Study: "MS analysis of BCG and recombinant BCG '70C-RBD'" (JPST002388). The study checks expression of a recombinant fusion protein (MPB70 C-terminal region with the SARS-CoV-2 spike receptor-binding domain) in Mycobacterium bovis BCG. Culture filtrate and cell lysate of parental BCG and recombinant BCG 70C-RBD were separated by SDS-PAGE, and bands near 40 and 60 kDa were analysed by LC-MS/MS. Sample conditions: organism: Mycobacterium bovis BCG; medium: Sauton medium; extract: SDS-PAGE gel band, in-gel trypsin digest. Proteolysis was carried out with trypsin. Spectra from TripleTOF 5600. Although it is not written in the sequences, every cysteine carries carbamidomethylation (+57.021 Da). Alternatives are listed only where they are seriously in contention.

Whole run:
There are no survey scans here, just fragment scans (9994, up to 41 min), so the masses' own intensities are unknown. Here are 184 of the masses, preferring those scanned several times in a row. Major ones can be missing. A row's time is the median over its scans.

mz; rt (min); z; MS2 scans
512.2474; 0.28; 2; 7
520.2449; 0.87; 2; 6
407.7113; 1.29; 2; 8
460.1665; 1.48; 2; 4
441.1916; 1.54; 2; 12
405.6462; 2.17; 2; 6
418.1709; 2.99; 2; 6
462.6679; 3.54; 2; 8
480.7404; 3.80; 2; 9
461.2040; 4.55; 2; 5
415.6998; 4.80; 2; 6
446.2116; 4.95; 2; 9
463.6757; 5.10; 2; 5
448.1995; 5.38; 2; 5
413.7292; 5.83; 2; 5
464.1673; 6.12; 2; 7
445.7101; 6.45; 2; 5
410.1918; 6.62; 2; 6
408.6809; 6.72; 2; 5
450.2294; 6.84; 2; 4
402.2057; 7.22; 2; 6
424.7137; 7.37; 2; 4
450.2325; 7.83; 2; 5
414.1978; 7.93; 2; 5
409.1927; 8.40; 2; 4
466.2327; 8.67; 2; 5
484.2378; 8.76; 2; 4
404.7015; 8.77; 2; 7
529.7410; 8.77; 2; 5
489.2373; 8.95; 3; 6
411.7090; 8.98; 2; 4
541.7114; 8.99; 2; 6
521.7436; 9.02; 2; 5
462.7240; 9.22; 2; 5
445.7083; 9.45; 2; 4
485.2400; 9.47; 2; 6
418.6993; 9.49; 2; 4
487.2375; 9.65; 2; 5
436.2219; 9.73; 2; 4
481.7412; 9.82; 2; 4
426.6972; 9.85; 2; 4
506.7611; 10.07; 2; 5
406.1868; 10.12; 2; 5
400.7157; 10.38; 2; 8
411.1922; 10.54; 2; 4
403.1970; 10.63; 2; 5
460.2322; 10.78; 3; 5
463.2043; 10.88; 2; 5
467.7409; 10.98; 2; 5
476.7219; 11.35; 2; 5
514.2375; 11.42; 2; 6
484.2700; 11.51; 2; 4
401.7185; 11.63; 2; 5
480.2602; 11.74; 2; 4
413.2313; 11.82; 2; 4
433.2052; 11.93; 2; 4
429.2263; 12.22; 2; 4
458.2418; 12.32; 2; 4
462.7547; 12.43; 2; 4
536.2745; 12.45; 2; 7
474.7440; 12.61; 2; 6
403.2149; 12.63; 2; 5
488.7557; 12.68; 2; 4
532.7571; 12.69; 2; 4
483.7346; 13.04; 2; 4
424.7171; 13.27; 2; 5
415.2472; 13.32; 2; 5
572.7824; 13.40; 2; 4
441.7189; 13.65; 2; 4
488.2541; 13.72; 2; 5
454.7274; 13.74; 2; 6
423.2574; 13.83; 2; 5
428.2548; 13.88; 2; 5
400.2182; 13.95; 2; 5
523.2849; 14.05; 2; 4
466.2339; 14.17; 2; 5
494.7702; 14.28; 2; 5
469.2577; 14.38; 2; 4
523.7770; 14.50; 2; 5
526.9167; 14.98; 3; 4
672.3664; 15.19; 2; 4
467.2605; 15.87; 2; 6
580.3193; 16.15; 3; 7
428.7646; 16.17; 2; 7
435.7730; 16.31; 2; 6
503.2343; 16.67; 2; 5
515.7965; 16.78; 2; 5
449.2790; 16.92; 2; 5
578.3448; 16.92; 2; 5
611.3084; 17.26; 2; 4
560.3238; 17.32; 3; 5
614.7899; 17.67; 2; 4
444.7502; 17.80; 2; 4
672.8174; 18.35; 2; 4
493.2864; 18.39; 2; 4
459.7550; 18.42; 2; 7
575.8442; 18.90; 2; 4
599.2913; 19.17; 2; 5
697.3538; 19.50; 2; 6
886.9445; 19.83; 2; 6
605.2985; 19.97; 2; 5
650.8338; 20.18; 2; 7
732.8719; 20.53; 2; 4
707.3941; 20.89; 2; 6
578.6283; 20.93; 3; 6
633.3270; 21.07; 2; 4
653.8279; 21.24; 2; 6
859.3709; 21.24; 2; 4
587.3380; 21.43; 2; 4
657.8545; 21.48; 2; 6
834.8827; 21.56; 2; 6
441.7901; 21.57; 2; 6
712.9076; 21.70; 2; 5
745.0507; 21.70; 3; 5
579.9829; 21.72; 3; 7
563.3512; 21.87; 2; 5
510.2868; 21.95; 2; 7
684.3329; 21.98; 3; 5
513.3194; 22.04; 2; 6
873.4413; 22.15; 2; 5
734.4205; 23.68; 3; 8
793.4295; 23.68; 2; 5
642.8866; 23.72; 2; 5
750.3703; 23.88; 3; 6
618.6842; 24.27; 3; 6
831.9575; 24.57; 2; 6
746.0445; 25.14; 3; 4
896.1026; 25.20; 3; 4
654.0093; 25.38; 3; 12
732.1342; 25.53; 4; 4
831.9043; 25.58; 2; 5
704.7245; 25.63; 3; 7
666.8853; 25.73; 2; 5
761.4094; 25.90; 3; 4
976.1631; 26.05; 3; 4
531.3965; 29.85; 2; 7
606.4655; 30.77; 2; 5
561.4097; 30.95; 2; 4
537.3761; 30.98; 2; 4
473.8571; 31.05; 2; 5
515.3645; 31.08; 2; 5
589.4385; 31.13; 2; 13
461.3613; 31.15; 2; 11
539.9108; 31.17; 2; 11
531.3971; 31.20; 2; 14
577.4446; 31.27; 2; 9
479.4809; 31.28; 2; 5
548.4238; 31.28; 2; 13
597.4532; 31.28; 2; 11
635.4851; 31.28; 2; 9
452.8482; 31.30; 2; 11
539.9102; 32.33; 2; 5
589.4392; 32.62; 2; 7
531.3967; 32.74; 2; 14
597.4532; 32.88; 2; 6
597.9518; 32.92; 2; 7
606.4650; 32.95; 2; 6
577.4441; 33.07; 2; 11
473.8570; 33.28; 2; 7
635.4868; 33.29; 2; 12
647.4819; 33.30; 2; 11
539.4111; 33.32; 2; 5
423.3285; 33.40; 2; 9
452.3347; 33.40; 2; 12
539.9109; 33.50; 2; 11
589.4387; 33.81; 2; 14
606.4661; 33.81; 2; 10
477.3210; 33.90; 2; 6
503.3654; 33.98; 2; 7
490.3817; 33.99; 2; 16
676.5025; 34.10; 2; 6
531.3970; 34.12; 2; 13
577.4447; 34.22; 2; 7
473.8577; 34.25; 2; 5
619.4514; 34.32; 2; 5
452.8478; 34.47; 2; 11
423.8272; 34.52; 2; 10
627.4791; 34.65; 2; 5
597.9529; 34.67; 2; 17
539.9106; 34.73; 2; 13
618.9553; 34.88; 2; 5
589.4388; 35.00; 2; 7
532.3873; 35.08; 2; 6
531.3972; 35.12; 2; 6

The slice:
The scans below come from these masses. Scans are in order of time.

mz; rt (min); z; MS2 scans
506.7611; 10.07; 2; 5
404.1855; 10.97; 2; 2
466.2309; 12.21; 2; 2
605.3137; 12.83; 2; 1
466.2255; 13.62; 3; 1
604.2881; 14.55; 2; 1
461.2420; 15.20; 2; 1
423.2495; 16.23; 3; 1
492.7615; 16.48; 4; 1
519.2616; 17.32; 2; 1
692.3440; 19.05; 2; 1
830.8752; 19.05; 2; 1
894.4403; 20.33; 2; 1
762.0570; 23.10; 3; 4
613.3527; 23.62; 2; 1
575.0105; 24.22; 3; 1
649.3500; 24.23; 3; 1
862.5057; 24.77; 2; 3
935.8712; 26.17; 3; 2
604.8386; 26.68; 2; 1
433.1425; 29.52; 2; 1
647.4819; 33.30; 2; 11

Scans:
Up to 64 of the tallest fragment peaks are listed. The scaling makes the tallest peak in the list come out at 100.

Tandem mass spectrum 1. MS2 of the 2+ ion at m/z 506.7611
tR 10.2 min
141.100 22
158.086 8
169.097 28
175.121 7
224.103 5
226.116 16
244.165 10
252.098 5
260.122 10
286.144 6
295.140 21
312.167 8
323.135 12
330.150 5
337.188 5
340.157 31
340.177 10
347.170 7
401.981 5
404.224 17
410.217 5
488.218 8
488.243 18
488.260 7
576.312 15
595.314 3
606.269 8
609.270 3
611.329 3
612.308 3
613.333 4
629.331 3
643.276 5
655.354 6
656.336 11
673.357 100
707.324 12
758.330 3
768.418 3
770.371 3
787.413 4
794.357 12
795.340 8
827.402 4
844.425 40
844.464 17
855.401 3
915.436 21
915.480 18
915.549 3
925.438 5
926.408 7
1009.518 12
Peaks accounted for:
a(2) 141.10
y(1)-NH3 158.09
b(2) 169.10
y(1) 175.12
b(3) 226.12
TGT internal 260.12
a(4) 312.17
b(4)-NH3 323.14
y(7)²⁺ 337.19
b(4) 340.16
y(4) 404.22
y(5)-NH3 488.24
y(6) 576.31
y(7)-H2O 655.35
y(7)-NH3 656.34
y(7) 673.36
y(8)-NH3 770.37
y(8) 787.41
y(9)-NH3 827.40
y(9) 844.43
y(10) 915.48
Leading candidate: PAGNPATGTAR
Match probability: 0.99

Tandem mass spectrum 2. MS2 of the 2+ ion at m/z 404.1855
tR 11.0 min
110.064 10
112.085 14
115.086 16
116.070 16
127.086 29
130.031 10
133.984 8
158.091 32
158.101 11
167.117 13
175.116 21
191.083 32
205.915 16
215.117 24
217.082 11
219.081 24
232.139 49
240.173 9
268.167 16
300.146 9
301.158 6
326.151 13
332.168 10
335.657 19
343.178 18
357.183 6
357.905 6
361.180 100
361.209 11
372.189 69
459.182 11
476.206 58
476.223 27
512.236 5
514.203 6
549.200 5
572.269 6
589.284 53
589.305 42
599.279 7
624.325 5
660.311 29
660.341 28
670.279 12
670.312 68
Peaks accounted for:
imm. R-NH3 112.09
y(1)-NH3 158.09
y(1) 175.12
a(2) 191.08
y(2)-NH3 215.12
b(2) 219.08
y(2) 232.14
b(3)-CH4SO 268.17
b(3) 332.17
y(3)-H2O 343.18
y(3) 361.18
precursor-CH4SO²⁺ 372.19
y(4)-NH3 459.18
y(4) 476.21
b(5)-CH4SO 512.24
y(5)-NH3 572.27
y(5) 589.28
y(6) 660.34
Leading candidate: M(+15.99)ALDEGR
Match probability: 0.99

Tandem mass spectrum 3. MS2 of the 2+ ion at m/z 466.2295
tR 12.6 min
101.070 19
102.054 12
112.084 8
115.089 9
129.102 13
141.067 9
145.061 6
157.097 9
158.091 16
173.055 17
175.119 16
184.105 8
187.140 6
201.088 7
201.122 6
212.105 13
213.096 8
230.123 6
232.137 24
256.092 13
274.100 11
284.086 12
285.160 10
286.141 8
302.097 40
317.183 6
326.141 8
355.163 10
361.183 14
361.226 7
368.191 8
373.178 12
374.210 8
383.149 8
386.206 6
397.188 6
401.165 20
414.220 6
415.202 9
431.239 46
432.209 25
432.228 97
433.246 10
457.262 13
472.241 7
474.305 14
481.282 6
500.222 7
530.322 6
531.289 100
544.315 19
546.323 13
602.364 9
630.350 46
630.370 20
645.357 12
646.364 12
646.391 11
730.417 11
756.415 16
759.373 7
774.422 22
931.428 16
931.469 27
Peaks accounted for:
imm. E 102.05
imm. R-NH3 112.08
a(2) 145.06
y(1)-NH3 158.09
b(2) 173.06
y(1) 175.12
AE internal 201.09
y(2) 232.14
a(3) 274.10
b(3)-H2O 284.09
GEV internal 286.14
b(3) 302.10
y(3) 361.18
b(4)-H2O 383.15
b(4) 401.17
y(4)-NH3 415.20
y(4) 432.23
a(5) 472.24
b(5) 500.22
y(5) 531.29
y(6) 630.35
Leading candidate: N(+0.98)GEVVAEGR
Match probability: 0.90

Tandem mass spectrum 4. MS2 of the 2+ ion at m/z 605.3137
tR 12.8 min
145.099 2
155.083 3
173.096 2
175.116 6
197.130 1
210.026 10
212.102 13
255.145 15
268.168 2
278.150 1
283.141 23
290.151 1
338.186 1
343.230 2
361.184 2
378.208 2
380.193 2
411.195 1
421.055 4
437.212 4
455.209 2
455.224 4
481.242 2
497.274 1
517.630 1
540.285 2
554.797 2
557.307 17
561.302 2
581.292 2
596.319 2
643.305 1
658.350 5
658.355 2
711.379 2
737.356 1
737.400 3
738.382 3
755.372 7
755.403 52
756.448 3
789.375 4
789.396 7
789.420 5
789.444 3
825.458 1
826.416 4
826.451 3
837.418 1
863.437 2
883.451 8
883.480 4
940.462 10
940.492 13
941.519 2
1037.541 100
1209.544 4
Peaks accounted for:
a(2) 145.10
b(2)-H2O 155.08
b(2) 173.10
y(1) 175.12
PV internal 197.13
PGG internal 212.10
PVA internal 268.17
APGG internal 283.14
y(2) 290.15
y(3) 361.18
y(7)²⁺ 378.21
PGGAP internal 380.19
b(6)-H2O 437.21
b(6) 455.22
PGGAPT internal 481.24
y(5)-NH3 540.29
y(12)²⁺ 554.80
y(5) 557.31
PTPVAD internal 581.29
precursor-H2O²⁺ 596.32
y(6) 658.35
y(7)-H2O 737.40
y(7)-NH3 738.38
y(7) 755.40
y(8) 826.45
y(9) 883.45
y(10) 940.49
y(11) 1037.54
Leading candidate: TAPGGAPTPVADR
Match probability: 0.99

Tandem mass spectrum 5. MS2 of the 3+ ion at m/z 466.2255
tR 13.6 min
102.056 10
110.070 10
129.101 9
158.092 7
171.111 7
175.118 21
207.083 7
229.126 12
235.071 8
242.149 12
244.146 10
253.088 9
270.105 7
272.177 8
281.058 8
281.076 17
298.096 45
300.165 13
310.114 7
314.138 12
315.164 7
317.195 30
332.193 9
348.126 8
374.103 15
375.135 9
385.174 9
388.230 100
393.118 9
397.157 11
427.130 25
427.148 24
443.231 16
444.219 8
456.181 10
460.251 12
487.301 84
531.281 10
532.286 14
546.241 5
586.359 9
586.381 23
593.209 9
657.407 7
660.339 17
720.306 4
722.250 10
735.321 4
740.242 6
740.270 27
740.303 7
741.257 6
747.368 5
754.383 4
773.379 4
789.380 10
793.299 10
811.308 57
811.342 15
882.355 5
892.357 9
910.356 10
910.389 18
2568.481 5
Peaks accounted for:
imm. E 102.06
imm. H 110.07
y(1)-NH3 158.09
AV internal 171.11
y(1) 175.12
y(2)-NH3 229.13
VAA internal 242.15
y(5)²⁺ 244.15
a(2) 270.11
b(2) 298.10
y(3)-NH3 300.17
EPS internal 314.14
y(3) 317.20
PSEA internal 385.17
y(4) 388.23
b(7)-H2O²⁺ 397.16
b(3) 427.15
y(5) 487.30
y(6) 586.36
b(5)-H2O 593.21
y(7) 657.41
b(6)-H2O 722.25
b(6) 740.27
b(7)-H2O 793.30
b(7) 811.31
b(8)-H2O 892.36
b(8) 910.36
Leading candidate: CHEPSEAVVAAAR
Match probability: 0.99

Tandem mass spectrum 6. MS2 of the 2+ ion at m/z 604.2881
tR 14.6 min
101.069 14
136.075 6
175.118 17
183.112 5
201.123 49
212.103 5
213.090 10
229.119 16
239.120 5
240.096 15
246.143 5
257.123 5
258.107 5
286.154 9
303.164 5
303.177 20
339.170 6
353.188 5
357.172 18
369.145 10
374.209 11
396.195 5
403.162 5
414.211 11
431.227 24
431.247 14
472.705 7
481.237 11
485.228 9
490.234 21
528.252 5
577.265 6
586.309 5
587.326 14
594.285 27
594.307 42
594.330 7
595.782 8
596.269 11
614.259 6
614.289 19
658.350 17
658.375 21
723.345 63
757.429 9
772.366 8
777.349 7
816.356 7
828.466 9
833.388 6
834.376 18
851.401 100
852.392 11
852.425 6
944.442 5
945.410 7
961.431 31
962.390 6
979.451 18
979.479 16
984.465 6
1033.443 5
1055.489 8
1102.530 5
Peaks accounted for:
imm. Q 101.07
imm. Y 136.08
y(1) 175.12
a(2) 201.12
b(2) 229.12
QE-H2O internal 240.10
QQ internal 257.12
QE internal 258.11
y(2)-NH3 286.15
y(2) 303.18
b(3)-H2O 339.17
b(3) 357.17
y(3)-NH3 414.21
y(3) 431.23
y(7)-H2O²⁺ 481.24
b(4) 485.23
y(7)²⁺ 490.23
y(4)-NH3 577.27
y(4) 594.31
precursor-NH3²⁺ 595.78
b(5)-H2O 596.27
b(5) 614.29
y(5) 723.35
b(6) 777.35
y(6)-H2O 833.39
y(6)-NH3 834.38
y(6) 851.40
y(6) 13C 852.39
y(7)-H2O 961.43
y(7) 979.45
b(8) 1033.44
Leading candidate: DLQQEYQQR
Match probability: 0.99

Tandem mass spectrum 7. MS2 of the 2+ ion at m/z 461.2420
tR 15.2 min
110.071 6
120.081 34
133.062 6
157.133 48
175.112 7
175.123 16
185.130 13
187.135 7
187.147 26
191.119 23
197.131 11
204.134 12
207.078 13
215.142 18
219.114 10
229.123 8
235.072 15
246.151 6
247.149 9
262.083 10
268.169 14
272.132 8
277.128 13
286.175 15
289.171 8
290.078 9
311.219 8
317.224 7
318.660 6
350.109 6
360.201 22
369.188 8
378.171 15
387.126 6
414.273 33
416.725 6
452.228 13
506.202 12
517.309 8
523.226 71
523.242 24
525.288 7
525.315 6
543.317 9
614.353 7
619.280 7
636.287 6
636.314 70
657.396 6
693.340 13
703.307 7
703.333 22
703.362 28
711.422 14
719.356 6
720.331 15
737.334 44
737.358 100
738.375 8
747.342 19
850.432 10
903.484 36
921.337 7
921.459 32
Peaks accounted for:
a(2) 157.13
y(1) 175.12
b(2) 185.13
LT-CO internal 187.15
LT-H2O internal 197.13
M(+31.99)A-CO internal 207.08
LT internal 215.14
M(+31.99)A internal 235.07
b(3)-H2O 268.17
y(2)-NH3 272.13
b(3) 286.18
y(2) 289.17
y(5)²⁺ 318.66
y(3) 360.20
y(6)²⁺ 369.19
TLM(+31.99) internal 378.17
y(7)-H2O²⁺ 416.73
precursor-H2O²⁺ 452.23
y(4)-NH3 506.20
y(4) 523.23
y(5)-NH3 619.28
y(5) 636.31
y(6)-H2O 719.36
y(6)-NH3 720.33
y(6) 737.36
b(7) 747.34
y(7) 850.43
Leading candidate: ALTLM(+31.99)ANR
Match probability: 0.90

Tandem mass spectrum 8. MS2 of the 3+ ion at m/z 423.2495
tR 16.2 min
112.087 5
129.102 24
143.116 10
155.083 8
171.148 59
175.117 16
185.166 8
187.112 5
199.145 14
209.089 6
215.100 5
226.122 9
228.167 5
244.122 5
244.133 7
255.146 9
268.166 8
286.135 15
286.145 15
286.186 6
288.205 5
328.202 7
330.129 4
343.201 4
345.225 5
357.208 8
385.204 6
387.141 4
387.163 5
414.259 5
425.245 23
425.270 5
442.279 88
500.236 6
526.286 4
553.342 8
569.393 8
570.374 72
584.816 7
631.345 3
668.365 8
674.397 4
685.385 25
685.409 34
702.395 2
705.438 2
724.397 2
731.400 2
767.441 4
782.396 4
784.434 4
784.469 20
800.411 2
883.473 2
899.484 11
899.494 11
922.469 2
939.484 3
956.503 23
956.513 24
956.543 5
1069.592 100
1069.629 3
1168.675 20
Peaks accounted for:
imm. R-NH3 112.09
PG internal 155.08
a(2) 171.15
y(1) 175.12
DV-CO internal 187.11
b(2) 199.15
DV internal 215.10
DK internal 244.13
PGL internal 268.17
LGD internal 286.15
y(2) 288.21
y(3)-NH3 328.20
DVD internal 330.13
y(6)²⁺ 343.20
y(3) 345.23
y(10)³⁺ 357.21
VLGD internal 385.20
y(4)-NH3 425.25
y(4) 442.28
y(10)-H2O²⁺ 526.29
y(5)-NH3 553.34
y(5) 570.37
y(6)-NH3 668.37
y(6) 685.41
y(7)-NH3 767.44
y(7) 784.47
y(8) 899.49
y(9)-NH3 939.48
y(9) 956.51
y(10) 1069.59
y(11) 1168.68
Leading candidate: VVLGDVDKPGLR
Match probability: 0.99

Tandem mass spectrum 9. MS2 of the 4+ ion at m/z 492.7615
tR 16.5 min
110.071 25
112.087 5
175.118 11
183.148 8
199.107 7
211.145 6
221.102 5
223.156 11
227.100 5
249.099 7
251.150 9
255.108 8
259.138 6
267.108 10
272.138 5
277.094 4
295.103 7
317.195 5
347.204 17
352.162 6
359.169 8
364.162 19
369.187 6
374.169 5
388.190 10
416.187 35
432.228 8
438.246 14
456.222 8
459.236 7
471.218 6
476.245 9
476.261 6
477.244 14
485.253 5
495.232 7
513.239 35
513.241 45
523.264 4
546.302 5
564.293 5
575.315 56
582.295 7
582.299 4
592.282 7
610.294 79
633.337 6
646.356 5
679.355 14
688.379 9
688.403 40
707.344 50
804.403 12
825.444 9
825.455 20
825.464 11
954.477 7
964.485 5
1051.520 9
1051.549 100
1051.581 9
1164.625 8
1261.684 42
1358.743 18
Peaks accounted for:
imm. H 110.07
imm. R-NH3 112.09
y(1) 175.12
PL-CO internal 183.15
PE-CO internal 199.11
PL internal 211.15
HI-CO internal 223.16
PE internal 227.10
EH-H2O internal 249.10
HI internal 251.15
y(2)-NH3 259.14
EH internal 267.11
DR internal 272.14
y(3) 347.20
SDR internal 359.17
PEH internal 364.16
DRP internal 369.19
a(4) 388.19
b(4) 416.19
SDRP internal 456.22
b(9)²⁺ 459.24
y(4) 476.25
LPEH internal 477.24
b(5)-H2O 495.23
b(5) 513.24
y(5) 575.32
a(6) 582.30
b(6)-H2O 592.28
b(6) 610.29
a(7) 679.36
y(6) 688.40
b(7) 707.34
b(8) 804.40
y(7) 825.46
y(9) 1051.55
y(10) 1164.63
y(11) 1261.68
y(12) 1358.74
Leading candidate: GSDRPPPPLPEHIVEATR
Match probability: 0.99

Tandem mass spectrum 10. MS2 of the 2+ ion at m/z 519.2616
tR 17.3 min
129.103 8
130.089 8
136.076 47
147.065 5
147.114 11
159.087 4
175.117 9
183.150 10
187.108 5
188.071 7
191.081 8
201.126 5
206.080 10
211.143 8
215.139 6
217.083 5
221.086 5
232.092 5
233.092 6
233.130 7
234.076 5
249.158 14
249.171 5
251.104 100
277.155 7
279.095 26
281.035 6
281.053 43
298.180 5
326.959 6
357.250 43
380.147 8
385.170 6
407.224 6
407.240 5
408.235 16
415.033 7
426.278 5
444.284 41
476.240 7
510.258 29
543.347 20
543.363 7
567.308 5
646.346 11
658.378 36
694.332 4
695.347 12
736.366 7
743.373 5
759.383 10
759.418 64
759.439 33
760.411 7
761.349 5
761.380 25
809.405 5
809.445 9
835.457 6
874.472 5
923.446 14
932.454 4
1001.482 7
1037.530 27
Peaks accounted for:
y(1)-H2O 129.10
y(1)-NH3 130.09
imm. Y 136.08
y(1) 147.11
PL-CO internal 183.15
VS internal 187.11
PL internal 211.14
TD internal 217.08
a(2) 251.10
b(2) 279.10
SPL internal 298.18
y(3) 357.25
b(3) 380.15
y(4)-H2O 426.28
y(4) 444.28
precursor-H2O²⁺ 510.26
y(5) 543.35
y(6) 658.38
y(7) 759.42
y(7) 13C 760.41
precursor 1037.53
Leading candidate: DYTDVSPLK
Match probability: 0.99

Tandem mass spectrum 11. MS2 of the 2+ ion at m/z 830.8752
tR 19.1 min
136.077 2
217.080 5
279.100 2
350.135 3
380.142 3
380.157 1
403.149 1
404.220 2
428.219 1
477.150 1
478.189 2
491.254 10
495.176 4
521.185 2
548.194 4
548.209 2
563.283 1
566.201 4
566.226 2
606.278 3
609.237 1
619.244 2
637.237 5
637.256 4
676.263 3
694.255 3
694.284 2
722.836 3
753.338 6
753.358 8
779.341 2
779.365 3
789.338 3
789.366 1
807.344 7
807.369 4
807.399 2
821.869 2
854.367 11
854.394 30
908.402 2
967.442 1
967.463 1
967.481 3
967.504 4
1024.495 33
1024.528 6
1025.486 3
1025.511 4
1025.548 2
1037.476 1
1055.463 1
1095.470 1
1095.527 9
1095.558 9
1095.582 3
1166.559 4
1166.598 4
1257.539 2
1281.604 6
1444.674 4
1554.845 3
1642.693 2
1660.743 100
Peaks accounted for:
imm. Y 136.08
b(2) 217.08
YD internal 279.10
YDA internal 350.14
b(3) 380.14
y(4) 404.22
b(4)-H2O 477.15
y(5) 491.25
b(4) 495.18
b(5)-H2O 548.19
b(5) 566.20
y(6) 606.28
b(6)-H2O 619.24
b(6) 637.24
b(7)-H2O 676.26
b(7) 694.26
y(14)²⁺ 722.84
y(7) 753.36
b(8)-H2O 789.34
b(8) 807.34
precursor-H2O²⁺ 821.87
y(8) 854.39
b(9) 908.40
y(9) 967.48
y(10) 1024.50
y(10) 13C 1025.49
y(10) 13C 1025.51
b(10)-H2O 1037.48
b(10) 1055.46
y(11) 1095.56
y(12) 1166.60
b(12) 1257.54
y(13) 1281.60
y(14) 1444.67
precursor 1660.74
Leading candidate: SEYDAAGITFDSGATR
Match probability: 0.99

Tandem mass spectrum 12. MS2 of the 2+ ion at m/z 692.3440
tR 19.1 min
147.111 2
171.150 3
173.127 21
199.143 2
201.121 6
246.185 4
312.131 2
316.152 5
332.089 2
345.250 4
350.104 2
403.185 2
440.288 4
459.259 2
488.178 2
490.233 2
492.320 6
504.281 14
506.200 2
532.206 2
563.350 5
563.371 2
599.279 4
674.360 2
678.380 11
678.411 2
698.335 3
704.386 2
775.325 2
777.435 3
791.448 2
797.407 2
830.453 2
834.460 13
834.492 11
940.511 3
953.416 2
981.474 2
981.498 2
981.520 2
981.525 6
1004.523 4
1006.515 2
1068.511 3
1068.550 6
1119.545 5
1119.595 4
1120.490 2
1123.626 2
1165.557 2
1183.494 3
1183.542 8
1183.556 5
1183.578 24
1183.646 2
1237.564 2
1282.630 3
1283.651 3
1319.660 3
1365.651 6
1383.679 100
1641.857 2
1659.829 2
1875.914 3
Peaks accounted for:
y(1) 147.11
a(2) 173.13
b(2) 201.12
y(2) 246.19
b(3) 316.15
DSM(+15.99)-H2O internal 332.09
y(3) 345.25
DSM(+15.99) internal 350.10
b(4) 403.19
y(4) 492.32
b(5)-H2O 532.21
y(5) 563.35
y(6) 678.38
y(7) 777.44
y(8) 834.46
y(9) 981.50
y(10)-CH4SO 1004.52
y(10) 1068.55
b(11)-H2O 1120.49
y(11)-H2O 1165.56
y(11) 1183.56
b(12) 1237.56
y(12) 1282.63
y(12) 13C 1283.65
precursor 1383.68
Leading candidate: TVDSM(+15.99)GVDAFVVK
Match probability: 0.99

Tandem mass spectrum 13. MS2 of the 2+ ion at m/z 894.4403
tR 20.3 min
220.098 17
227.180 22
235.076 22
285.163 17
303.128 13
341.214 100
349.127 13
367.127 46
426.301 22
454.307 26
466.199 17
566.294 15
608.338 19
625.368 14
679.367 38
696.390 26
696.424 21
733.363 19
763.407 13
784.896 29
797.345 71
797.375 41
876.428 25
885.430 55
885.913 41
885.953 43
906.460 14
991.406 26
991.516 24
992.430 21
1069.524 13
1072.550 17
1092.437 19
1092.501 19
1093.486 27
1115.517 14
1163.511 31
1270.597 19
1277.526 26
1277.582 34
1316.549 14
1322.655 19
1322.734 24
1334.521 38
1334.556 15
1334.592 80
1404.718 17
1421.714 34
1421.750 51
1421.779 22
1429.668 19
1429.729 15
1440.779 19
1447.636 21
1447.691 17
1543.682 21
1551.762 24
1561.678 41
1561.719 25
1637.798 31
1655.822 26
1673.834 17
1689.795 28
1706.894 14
Peaks accounted for: -
Leading candidate: unassigned

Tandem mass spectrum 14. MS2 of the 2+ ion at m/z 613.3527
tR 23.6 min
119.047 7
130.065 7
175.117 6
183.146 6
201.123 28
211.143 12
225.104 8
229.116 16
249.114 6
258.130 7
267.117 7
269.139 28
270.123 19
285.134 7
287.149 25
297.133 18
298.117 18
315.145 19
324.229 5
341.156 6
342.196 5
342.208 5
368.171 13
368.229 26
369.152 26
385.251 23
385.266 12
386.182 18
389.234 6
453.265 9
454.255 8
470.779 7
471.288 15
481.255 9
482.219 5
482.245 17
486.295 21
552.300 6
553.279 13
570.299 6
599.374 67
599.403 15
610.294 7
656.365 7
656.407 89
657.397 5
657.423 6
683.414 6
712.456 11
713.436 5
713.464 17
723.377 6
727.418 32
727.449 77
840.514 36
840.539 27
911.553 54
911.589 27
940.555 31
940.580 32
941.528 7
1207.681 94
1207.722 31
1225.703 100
Peaks accounted for:
y(1) 175.12
PL-CO internal 183.15
PL internal 211.14
a(2) 287.15
b(2)-H2O 297.13
b(2)-NH3 298.12
b(2) 315.15
b(3)-H2O 368.17
y(3)-NH3 368.23
b(3)-NH3 369.15
y(3) 385.25
b(3) 386.18
b(4)-H2O 481.26
b(4)-NH3 482.25
y(4) 486.30
b(5)-H2O 552.30
b(5)-NH3 553.28
b(5) 570.30
y(5) 599.37
b(6)-NH3 610.29
y(6) 656.41
b(7)-NH3 723.38
y(7) 727.45
y(8) 840.54
y(9) 911.55
precursor 1225.70
Leading candidate: QWALAGLTPLR
Match probability: 0.99

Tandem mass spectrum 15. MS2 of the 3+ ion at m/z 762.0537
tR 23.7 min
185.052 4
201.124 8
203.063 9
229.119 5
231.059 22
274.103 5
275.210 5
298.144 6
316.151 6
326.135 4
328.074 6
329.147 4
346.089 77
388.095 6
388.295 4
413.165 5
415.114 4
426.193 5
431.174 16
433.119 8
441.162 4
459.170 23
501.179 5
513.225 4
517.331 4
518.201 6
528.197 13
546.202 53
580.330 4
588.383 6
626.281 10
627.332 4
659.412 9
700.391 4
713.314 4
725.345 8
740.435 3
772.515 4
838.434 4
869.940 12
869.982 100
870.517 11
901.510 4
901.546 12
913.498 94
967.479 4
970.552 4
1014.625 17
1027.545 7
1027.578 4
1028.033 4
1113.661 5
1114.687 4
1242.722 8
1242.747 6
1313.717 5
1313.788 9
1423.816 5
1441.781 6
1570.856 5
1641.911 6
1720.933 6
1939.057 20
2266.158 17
Peaks accounted for:
LS internal 201.12
a(2) 203.06
DL internal 229.12
b(2) 231.06
y(2) 275.21
PAE internal 298.14
DLS internal 316.15
b(3)-H2O 328.07
AEQ internal 329.15
b(3) 346.09
y(3) 388.30
PAEQ internal 426.19
a(4) 431.17
b(4)-H2O 441.16
b(4) 459.17
y(4) 517.33
a(5) 518.20
b(5)-H2O 528.20
b(5) 546.20
y(5) 588.38
PAEQAE internal 626.28
y(6) 659.41
y(7) 772.52
y(16)²⁺ 869.98
y(8) 901.55
y(17)²⁺ 913.50
y(9) 1014.63
y(19)²⁺ 1027.55
y(19)²⁺ 13C 1028.03
y(10) 1113.66
y(11) 1242.72
y(12) 1313.79
y(13)-H2O 1423.82
y(13) 1441.78
y(14) 1570.86
y(15) 1641.91
y(16)-H2O 1720.93
y(18) 1939.06
Leading candidate: DDDLSPAEQAEVLELAAELKK
Match probability: 0.99

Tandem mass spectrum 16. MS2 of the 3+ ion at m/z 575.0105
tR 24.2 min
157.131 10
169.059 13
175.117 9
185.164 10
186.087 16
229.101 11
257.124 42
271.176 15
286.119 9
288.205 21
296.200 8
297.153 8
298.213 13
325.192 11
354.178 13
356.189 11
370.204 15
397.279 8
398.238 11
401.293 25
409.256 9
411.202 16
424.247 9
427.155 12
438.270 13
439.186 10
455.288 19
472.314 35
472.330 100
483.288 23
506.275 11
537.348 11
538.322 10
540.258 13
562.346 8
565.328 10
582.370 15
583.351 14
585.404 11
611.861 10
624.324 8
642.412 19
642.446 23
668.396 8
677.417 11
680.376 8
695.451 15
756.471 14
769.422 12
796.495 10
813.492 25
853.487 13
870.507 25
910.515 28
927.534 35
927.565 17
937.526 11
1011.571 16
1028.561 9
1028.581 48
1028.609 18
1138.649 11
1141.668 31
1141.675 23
Peaks accounted for:
b(2)-NH3 169.06
y(1) 175.12
b(2) 186.09
b(3) 257.12
y(2)-NH3 271.18
GGGN internal 286.12
y(2) 288.21
ALI internal 298.21
NGIA internal 356.19
b(4) 370.20
ALIV internal 397.28
y(3) 401.29
y(4)-NH3 455.29
y(4) 472.33
b(5) 483.29
y(11)-NH3²⁺ 506.28
y(12)-H2O²⁺ 562.35
b(6)-NH3 565.33
b(6) 582.37
y(5) 585.40
y(13)-H2O²⁺ 611.86
y(6) 642.45
y(14)-H2O²⁺ 668.40
y(14)²⁺ 677.42
b(7) 695.45
y(7) 756.47
b(8) 796.50
y(8) 813.49
b(9) 853.49
y(9) 870.51
b(10) 910.52
y(10) 927.53
y(11)-NH3 1011.57
y(11) 1028.58
b(13) 1138.65
y(12) 1141.67
Leading candidate: GQALIVLTGGGNGIALLR
Match probability: 0.99

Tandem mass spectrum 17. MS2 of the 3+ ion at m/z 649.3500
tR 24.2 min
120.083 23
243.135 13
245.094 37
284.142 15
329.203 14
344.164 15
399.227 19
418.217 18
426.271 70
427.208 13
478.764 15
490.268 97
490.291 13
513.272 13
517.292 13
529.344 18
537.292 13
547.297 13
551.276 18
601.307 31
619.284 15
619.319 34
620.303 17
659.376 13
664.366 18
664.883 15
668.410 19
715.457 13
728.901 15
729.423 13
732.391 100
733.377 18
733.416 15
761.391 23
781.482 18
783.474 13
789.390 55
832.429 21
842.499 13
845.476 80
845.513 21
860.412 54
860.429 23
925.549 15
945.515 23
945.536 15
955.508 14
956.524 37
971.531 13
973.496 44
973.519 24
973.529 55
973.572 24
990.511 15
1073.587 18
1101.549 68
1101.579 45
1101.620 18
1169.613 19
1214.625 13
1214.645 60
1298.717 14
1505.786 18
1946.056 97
Peaks accounted for:
imm. F 120.08
LE internal 243.14
b(2)-NH3 245.09
PM(+15.99)V internal 344.16
RLE internal 399.23
b(3) 418.22
y(4)-CH4SO 426.27
y(4) 490.27
NRLE internal 513.27
b(9)²⁺ 551.28
y(5)-H2O 601.31
y(5) 619.32
b(11)²⁺ 664.37
b(12)²⁺ 728.90
y(6) 732.39
a(6) 761.39
y(7)-CH4SO 781.48
b(6) 789.39
a(7) 832.43
y(7) 845.48
b(7) 860.43
a(8) 945.52
b(8)-H2O 955.51
y(8)-NH3 956.52
b(8) 973.52
y(8) 973.53
b(9) 1101.58
b(10) 1214.65
precursor 1946.06
Leading candidate: FNRLEEALQILEPM(+15.99)VK
Match probability: 0.99

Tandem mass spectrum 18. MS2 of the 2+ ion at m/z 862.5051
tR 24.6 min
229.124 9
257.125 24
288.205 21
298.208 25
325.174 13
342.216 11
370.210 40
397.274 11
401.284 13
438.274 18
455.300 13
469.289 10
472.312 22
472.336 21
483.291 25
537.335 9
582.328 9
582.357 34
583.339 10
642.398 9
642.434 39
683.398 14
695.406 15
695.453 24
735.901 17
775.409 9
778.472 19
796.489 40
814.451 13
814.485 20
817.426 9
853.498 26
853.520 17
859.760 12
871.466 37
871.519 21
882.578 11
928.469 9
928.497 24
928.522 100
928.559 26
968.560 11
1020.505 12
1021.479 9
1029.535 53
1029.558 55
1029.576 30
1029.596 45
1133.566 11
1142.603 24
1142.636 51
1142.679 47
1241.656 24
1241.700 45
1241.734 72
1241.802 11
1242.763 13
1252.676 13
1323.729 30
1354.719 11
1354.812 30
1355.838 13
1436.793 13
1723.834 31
Against scan 16, the neutral mass is about 0.99 Da heavier. Recurring here: scan 16's b(5), b(6), b(7), b(8), y(2), y(3), y(4) and y(6). Shifted by that mass: that scan's y(8) to 814.49, y(10) to 928.52, y(11) to 1029.58, y(12) to 1142.64.
Peaks accounted for:
a(3) 229.12
b(3) 257.13
y(2) 288.21
a(4) 342.22
b(4) 370.21
y(3) 401.28
y(4)-NH3 455.30
y(4) 472.34
b(5) 483.29
b(6) 582.36
y(6) 642.43
b(7) 695.45
b(8)-H2O 778.47
b(8) 796.49
y(8) 814.49
precursor-H2O²⁺ 853.50
b(9) 853.52
y(9) 871.52
y(10) 928.52
y(11) 1029.58
y(12) 1142.64
y(13) 1241.73
b(14) 1252.68
b(15) 1323.73
y(14) 1354.81
y(14) 13C 1355.84
b(16) 1436.79
Leading candidate: GQALIVLTGGGN(+0.98)GIALLR
Match probability: 0.98

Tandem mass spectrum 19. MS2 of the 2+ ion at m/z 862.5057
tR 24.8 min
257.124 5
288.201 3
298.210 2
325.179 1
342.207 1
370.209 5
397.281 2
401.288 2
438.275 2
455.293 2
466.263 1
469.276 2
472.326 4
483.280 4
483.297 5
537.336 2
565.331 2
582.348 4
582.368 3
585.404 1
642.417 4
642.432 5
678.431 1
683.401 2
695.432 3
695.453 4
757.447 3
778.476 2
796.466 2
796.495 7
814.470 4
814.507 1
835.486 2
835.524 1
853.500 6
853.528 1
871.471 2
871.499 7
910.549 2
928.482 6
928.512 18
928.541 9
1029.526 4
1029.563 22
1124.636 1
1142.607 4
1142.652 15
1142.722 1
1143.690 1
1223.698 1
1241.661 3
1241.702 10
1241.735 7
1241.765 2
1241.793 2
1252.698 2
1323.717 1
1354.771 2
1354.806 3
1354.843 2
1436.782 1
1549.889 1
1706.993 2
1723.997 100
Same precursor as scan 18 and at about the same time. Recurring here: that scan's y(4), y(6), y(8), y(10), y(11), y(12), y(13) and y(14).
Peaks accounted for:
b(3) 257.12
y(2) 288.20
ALI internal 298.21
b(4) 370.21
ALIV internal 397.28
y(3) 401.29
y(4)-NH3 455.29
b(5)-NH3 466.26
y(4) 472.33
b(5) 483.30
b(6)-NH3 565.33
b(6) 582.37
y(5) 585.40
y(6) 642.43
b(7)-NH3 678.43
b(7) 695.45
y(7) 757.45
b(8)-H2O 778.48
b(8) 796.50
y(8) 814.47
b(9)-H2O 835.49
precursor-H2O²⁺ 853.50
b(9) 853.53
y(9) 871.50
b(10) 910.55
y(10) 928.51
y(11) 1029.56
y(12)-H2O 1124.64
y(12) 1142.65
y(13)-H2O 1223.70
y(13) 1241.74
b(14) 1252.70
b(15) 1323.72
y(14) 1354.81
b(16) 1436.78
b(17) 1549.89
precursor 1724.00
Leading candidate: GQALIVLTGGGN(+0.98)GIALLR
Match probability: 0.99

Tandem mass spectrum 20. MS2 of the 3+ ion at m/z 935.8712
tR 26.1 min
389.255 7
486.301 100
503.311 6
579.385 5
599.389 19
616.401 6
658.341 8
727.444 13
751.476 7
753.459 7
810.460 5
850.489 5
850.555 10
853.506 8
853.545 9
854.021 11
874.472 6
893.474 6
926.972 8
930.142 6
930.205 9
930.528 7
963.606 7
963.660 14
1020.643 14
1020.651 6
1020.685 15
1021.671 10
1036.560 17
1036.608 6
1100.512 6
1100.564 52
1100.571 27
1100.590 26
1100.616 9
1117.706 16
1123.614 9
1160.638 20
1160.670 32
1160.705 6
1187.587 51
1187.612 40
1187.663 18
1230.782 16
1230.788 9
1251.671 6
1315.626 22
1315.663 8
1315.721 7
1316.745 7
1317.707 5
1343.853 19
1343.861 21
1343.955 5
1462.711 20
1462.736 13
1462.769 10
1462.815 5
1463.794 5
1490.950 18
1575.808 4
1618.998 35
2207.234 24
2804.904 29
Peaks accounted for:
y(3) 389.26
y(4) 486.30
b(5) 579.39
y(5) 599.39
y(12)²⁺ 658.34
y(7) 727.44
b(7) 751.48
b(8) 850.56
b(16)²⁺ 853.51
b(16)²⁺ 13C 854.02
y(8) 874.47
y(16)²⁺ 893.47
precursor-NH3³⁺ 930.21
precursor-NH3³⁺ 13C 930.53
b(9) 963.66
b(10) 1020.65
y(10) 1100.57
b(11) 1117.71
y(11)-CH4SO 1123.61
b(22)²⁺ 1160.67
y(11) 1187.61
b(12) 1230.79
y(12)-CH4SO 1251.67
y(12) 1315.66
b(13) 1343.86
y(13) 1462.74
b(14) 1490.95
y(14) 1575.81
b(15) 1619.00
b(21) 2207.23
Leading candidate: LIRPVATVLGPLLFQSPEM(+15.99)GALPTLR
Match probability: 0.99

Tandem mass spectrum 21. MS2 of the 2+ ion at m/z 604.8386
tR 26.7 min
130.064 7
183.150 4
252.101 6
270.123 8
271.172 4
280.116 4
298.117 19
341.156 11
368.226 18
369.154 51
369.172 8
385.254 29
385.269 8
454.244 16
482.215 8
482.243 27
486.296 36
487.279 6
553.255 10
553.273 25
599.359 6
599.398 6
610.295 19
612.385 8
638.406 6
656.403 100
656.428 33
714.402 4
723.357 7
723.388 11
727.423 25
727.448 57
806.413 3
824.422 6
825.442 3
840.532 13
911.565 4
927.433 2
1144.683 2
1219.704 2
Compared with scan 14, the neutral mass is about 17.03 Da lighter. Shared peaks include scan 14's y(3), y(4), y(6), y(7), y(8) and y(9). Moved by the same mass: that scan's b(2) to 298.12, b(3) to 369.15, b(5) to 553.27.
Peaks accounted for:
a(2) 270.12
y(2)-NH3 271.17
b(2) 298.12
a(3) 341.16
y(3)-NH3 368.23
b(3) 369.15
y(3) 385.25
a(4) 454.24
b(4) 482.24
y(4) 486.30
b(5) 553.27
y(5) 599.40
b(6) 610.30
y(6)-H2O 638.41
y(6) 656.40
b(7) 723.39
y(7) 727.45
b(8)-H2O 806.41
b(8) 824.42
y(8) 840.53
y(9) 911.57
Leading candidate: (-17.03)-QWALAGLTPLR
Match probability: 0.99

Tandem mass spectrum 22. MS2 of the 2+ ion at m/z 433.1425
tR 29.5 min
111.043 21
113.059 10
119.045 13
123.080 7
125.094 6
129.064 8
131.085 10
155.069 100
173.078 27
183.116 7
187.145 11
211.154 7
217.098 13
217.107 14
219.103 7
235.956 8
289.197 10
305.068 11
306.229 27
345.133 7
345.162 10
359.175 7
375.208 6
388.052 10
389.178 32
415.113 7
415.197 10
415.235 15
Peaks accounted for: -
Leading candidate: unidentified

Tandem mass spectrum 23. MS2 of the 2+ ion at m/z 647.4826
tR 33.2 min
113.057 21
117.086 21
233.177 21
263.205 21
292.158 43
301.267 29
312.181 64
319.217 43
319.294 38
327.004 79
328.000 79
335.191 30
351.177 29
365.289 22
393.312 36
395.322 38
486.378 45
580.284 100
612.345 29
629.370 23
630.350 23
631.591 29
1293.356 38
Peaks accounted for: -
Leading candidate: unassigned

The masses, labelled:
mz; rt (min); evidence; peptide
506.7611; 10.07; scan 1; PAGNPATGTAR
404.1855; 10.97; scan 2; M(+15.99)ALDEGR
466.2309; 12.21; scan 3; N(+0.98)GEVVAEGR
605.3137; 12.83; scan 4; TAPGGAPTPVADR
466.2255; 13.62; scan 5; CHEPSEAVVAAAR
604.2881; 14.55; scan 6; DLQQEYQQR
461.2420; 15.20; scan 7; ALTLM(+31.99)ANR
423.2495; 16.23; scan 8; VVLGDVDKPGLR
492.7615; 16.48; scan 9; GSDRPPPPLPEHIVEATR
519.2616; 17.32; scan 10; DYTDVSPLK
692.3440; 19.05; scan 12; TVDSM(+15.99)GVDAFVVK
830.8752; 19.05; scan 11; SEYDAAGITFDSGATR
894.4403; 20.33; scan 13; unassigned
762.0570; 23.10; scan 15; DDDLSPAEQAEVLELAAELKK
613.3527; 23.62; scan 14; QWALAGLTPLR
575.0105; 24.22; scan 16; GQALIVLTGGGNGIALLR
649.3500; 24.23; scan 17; FNRLEEALQILEPM(+15.99)VK
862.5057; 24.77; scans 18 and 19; GQALIVLTGGGN(+0.98)GIALLR
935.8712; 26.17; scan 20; LIRPVATVLGPLLFQSPEM(+15.99)GALPTLR
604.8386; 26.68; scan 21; (-17.03)-QWALAGLTPLR
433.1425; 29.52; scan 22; unassigned
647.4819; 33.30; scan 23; unassigned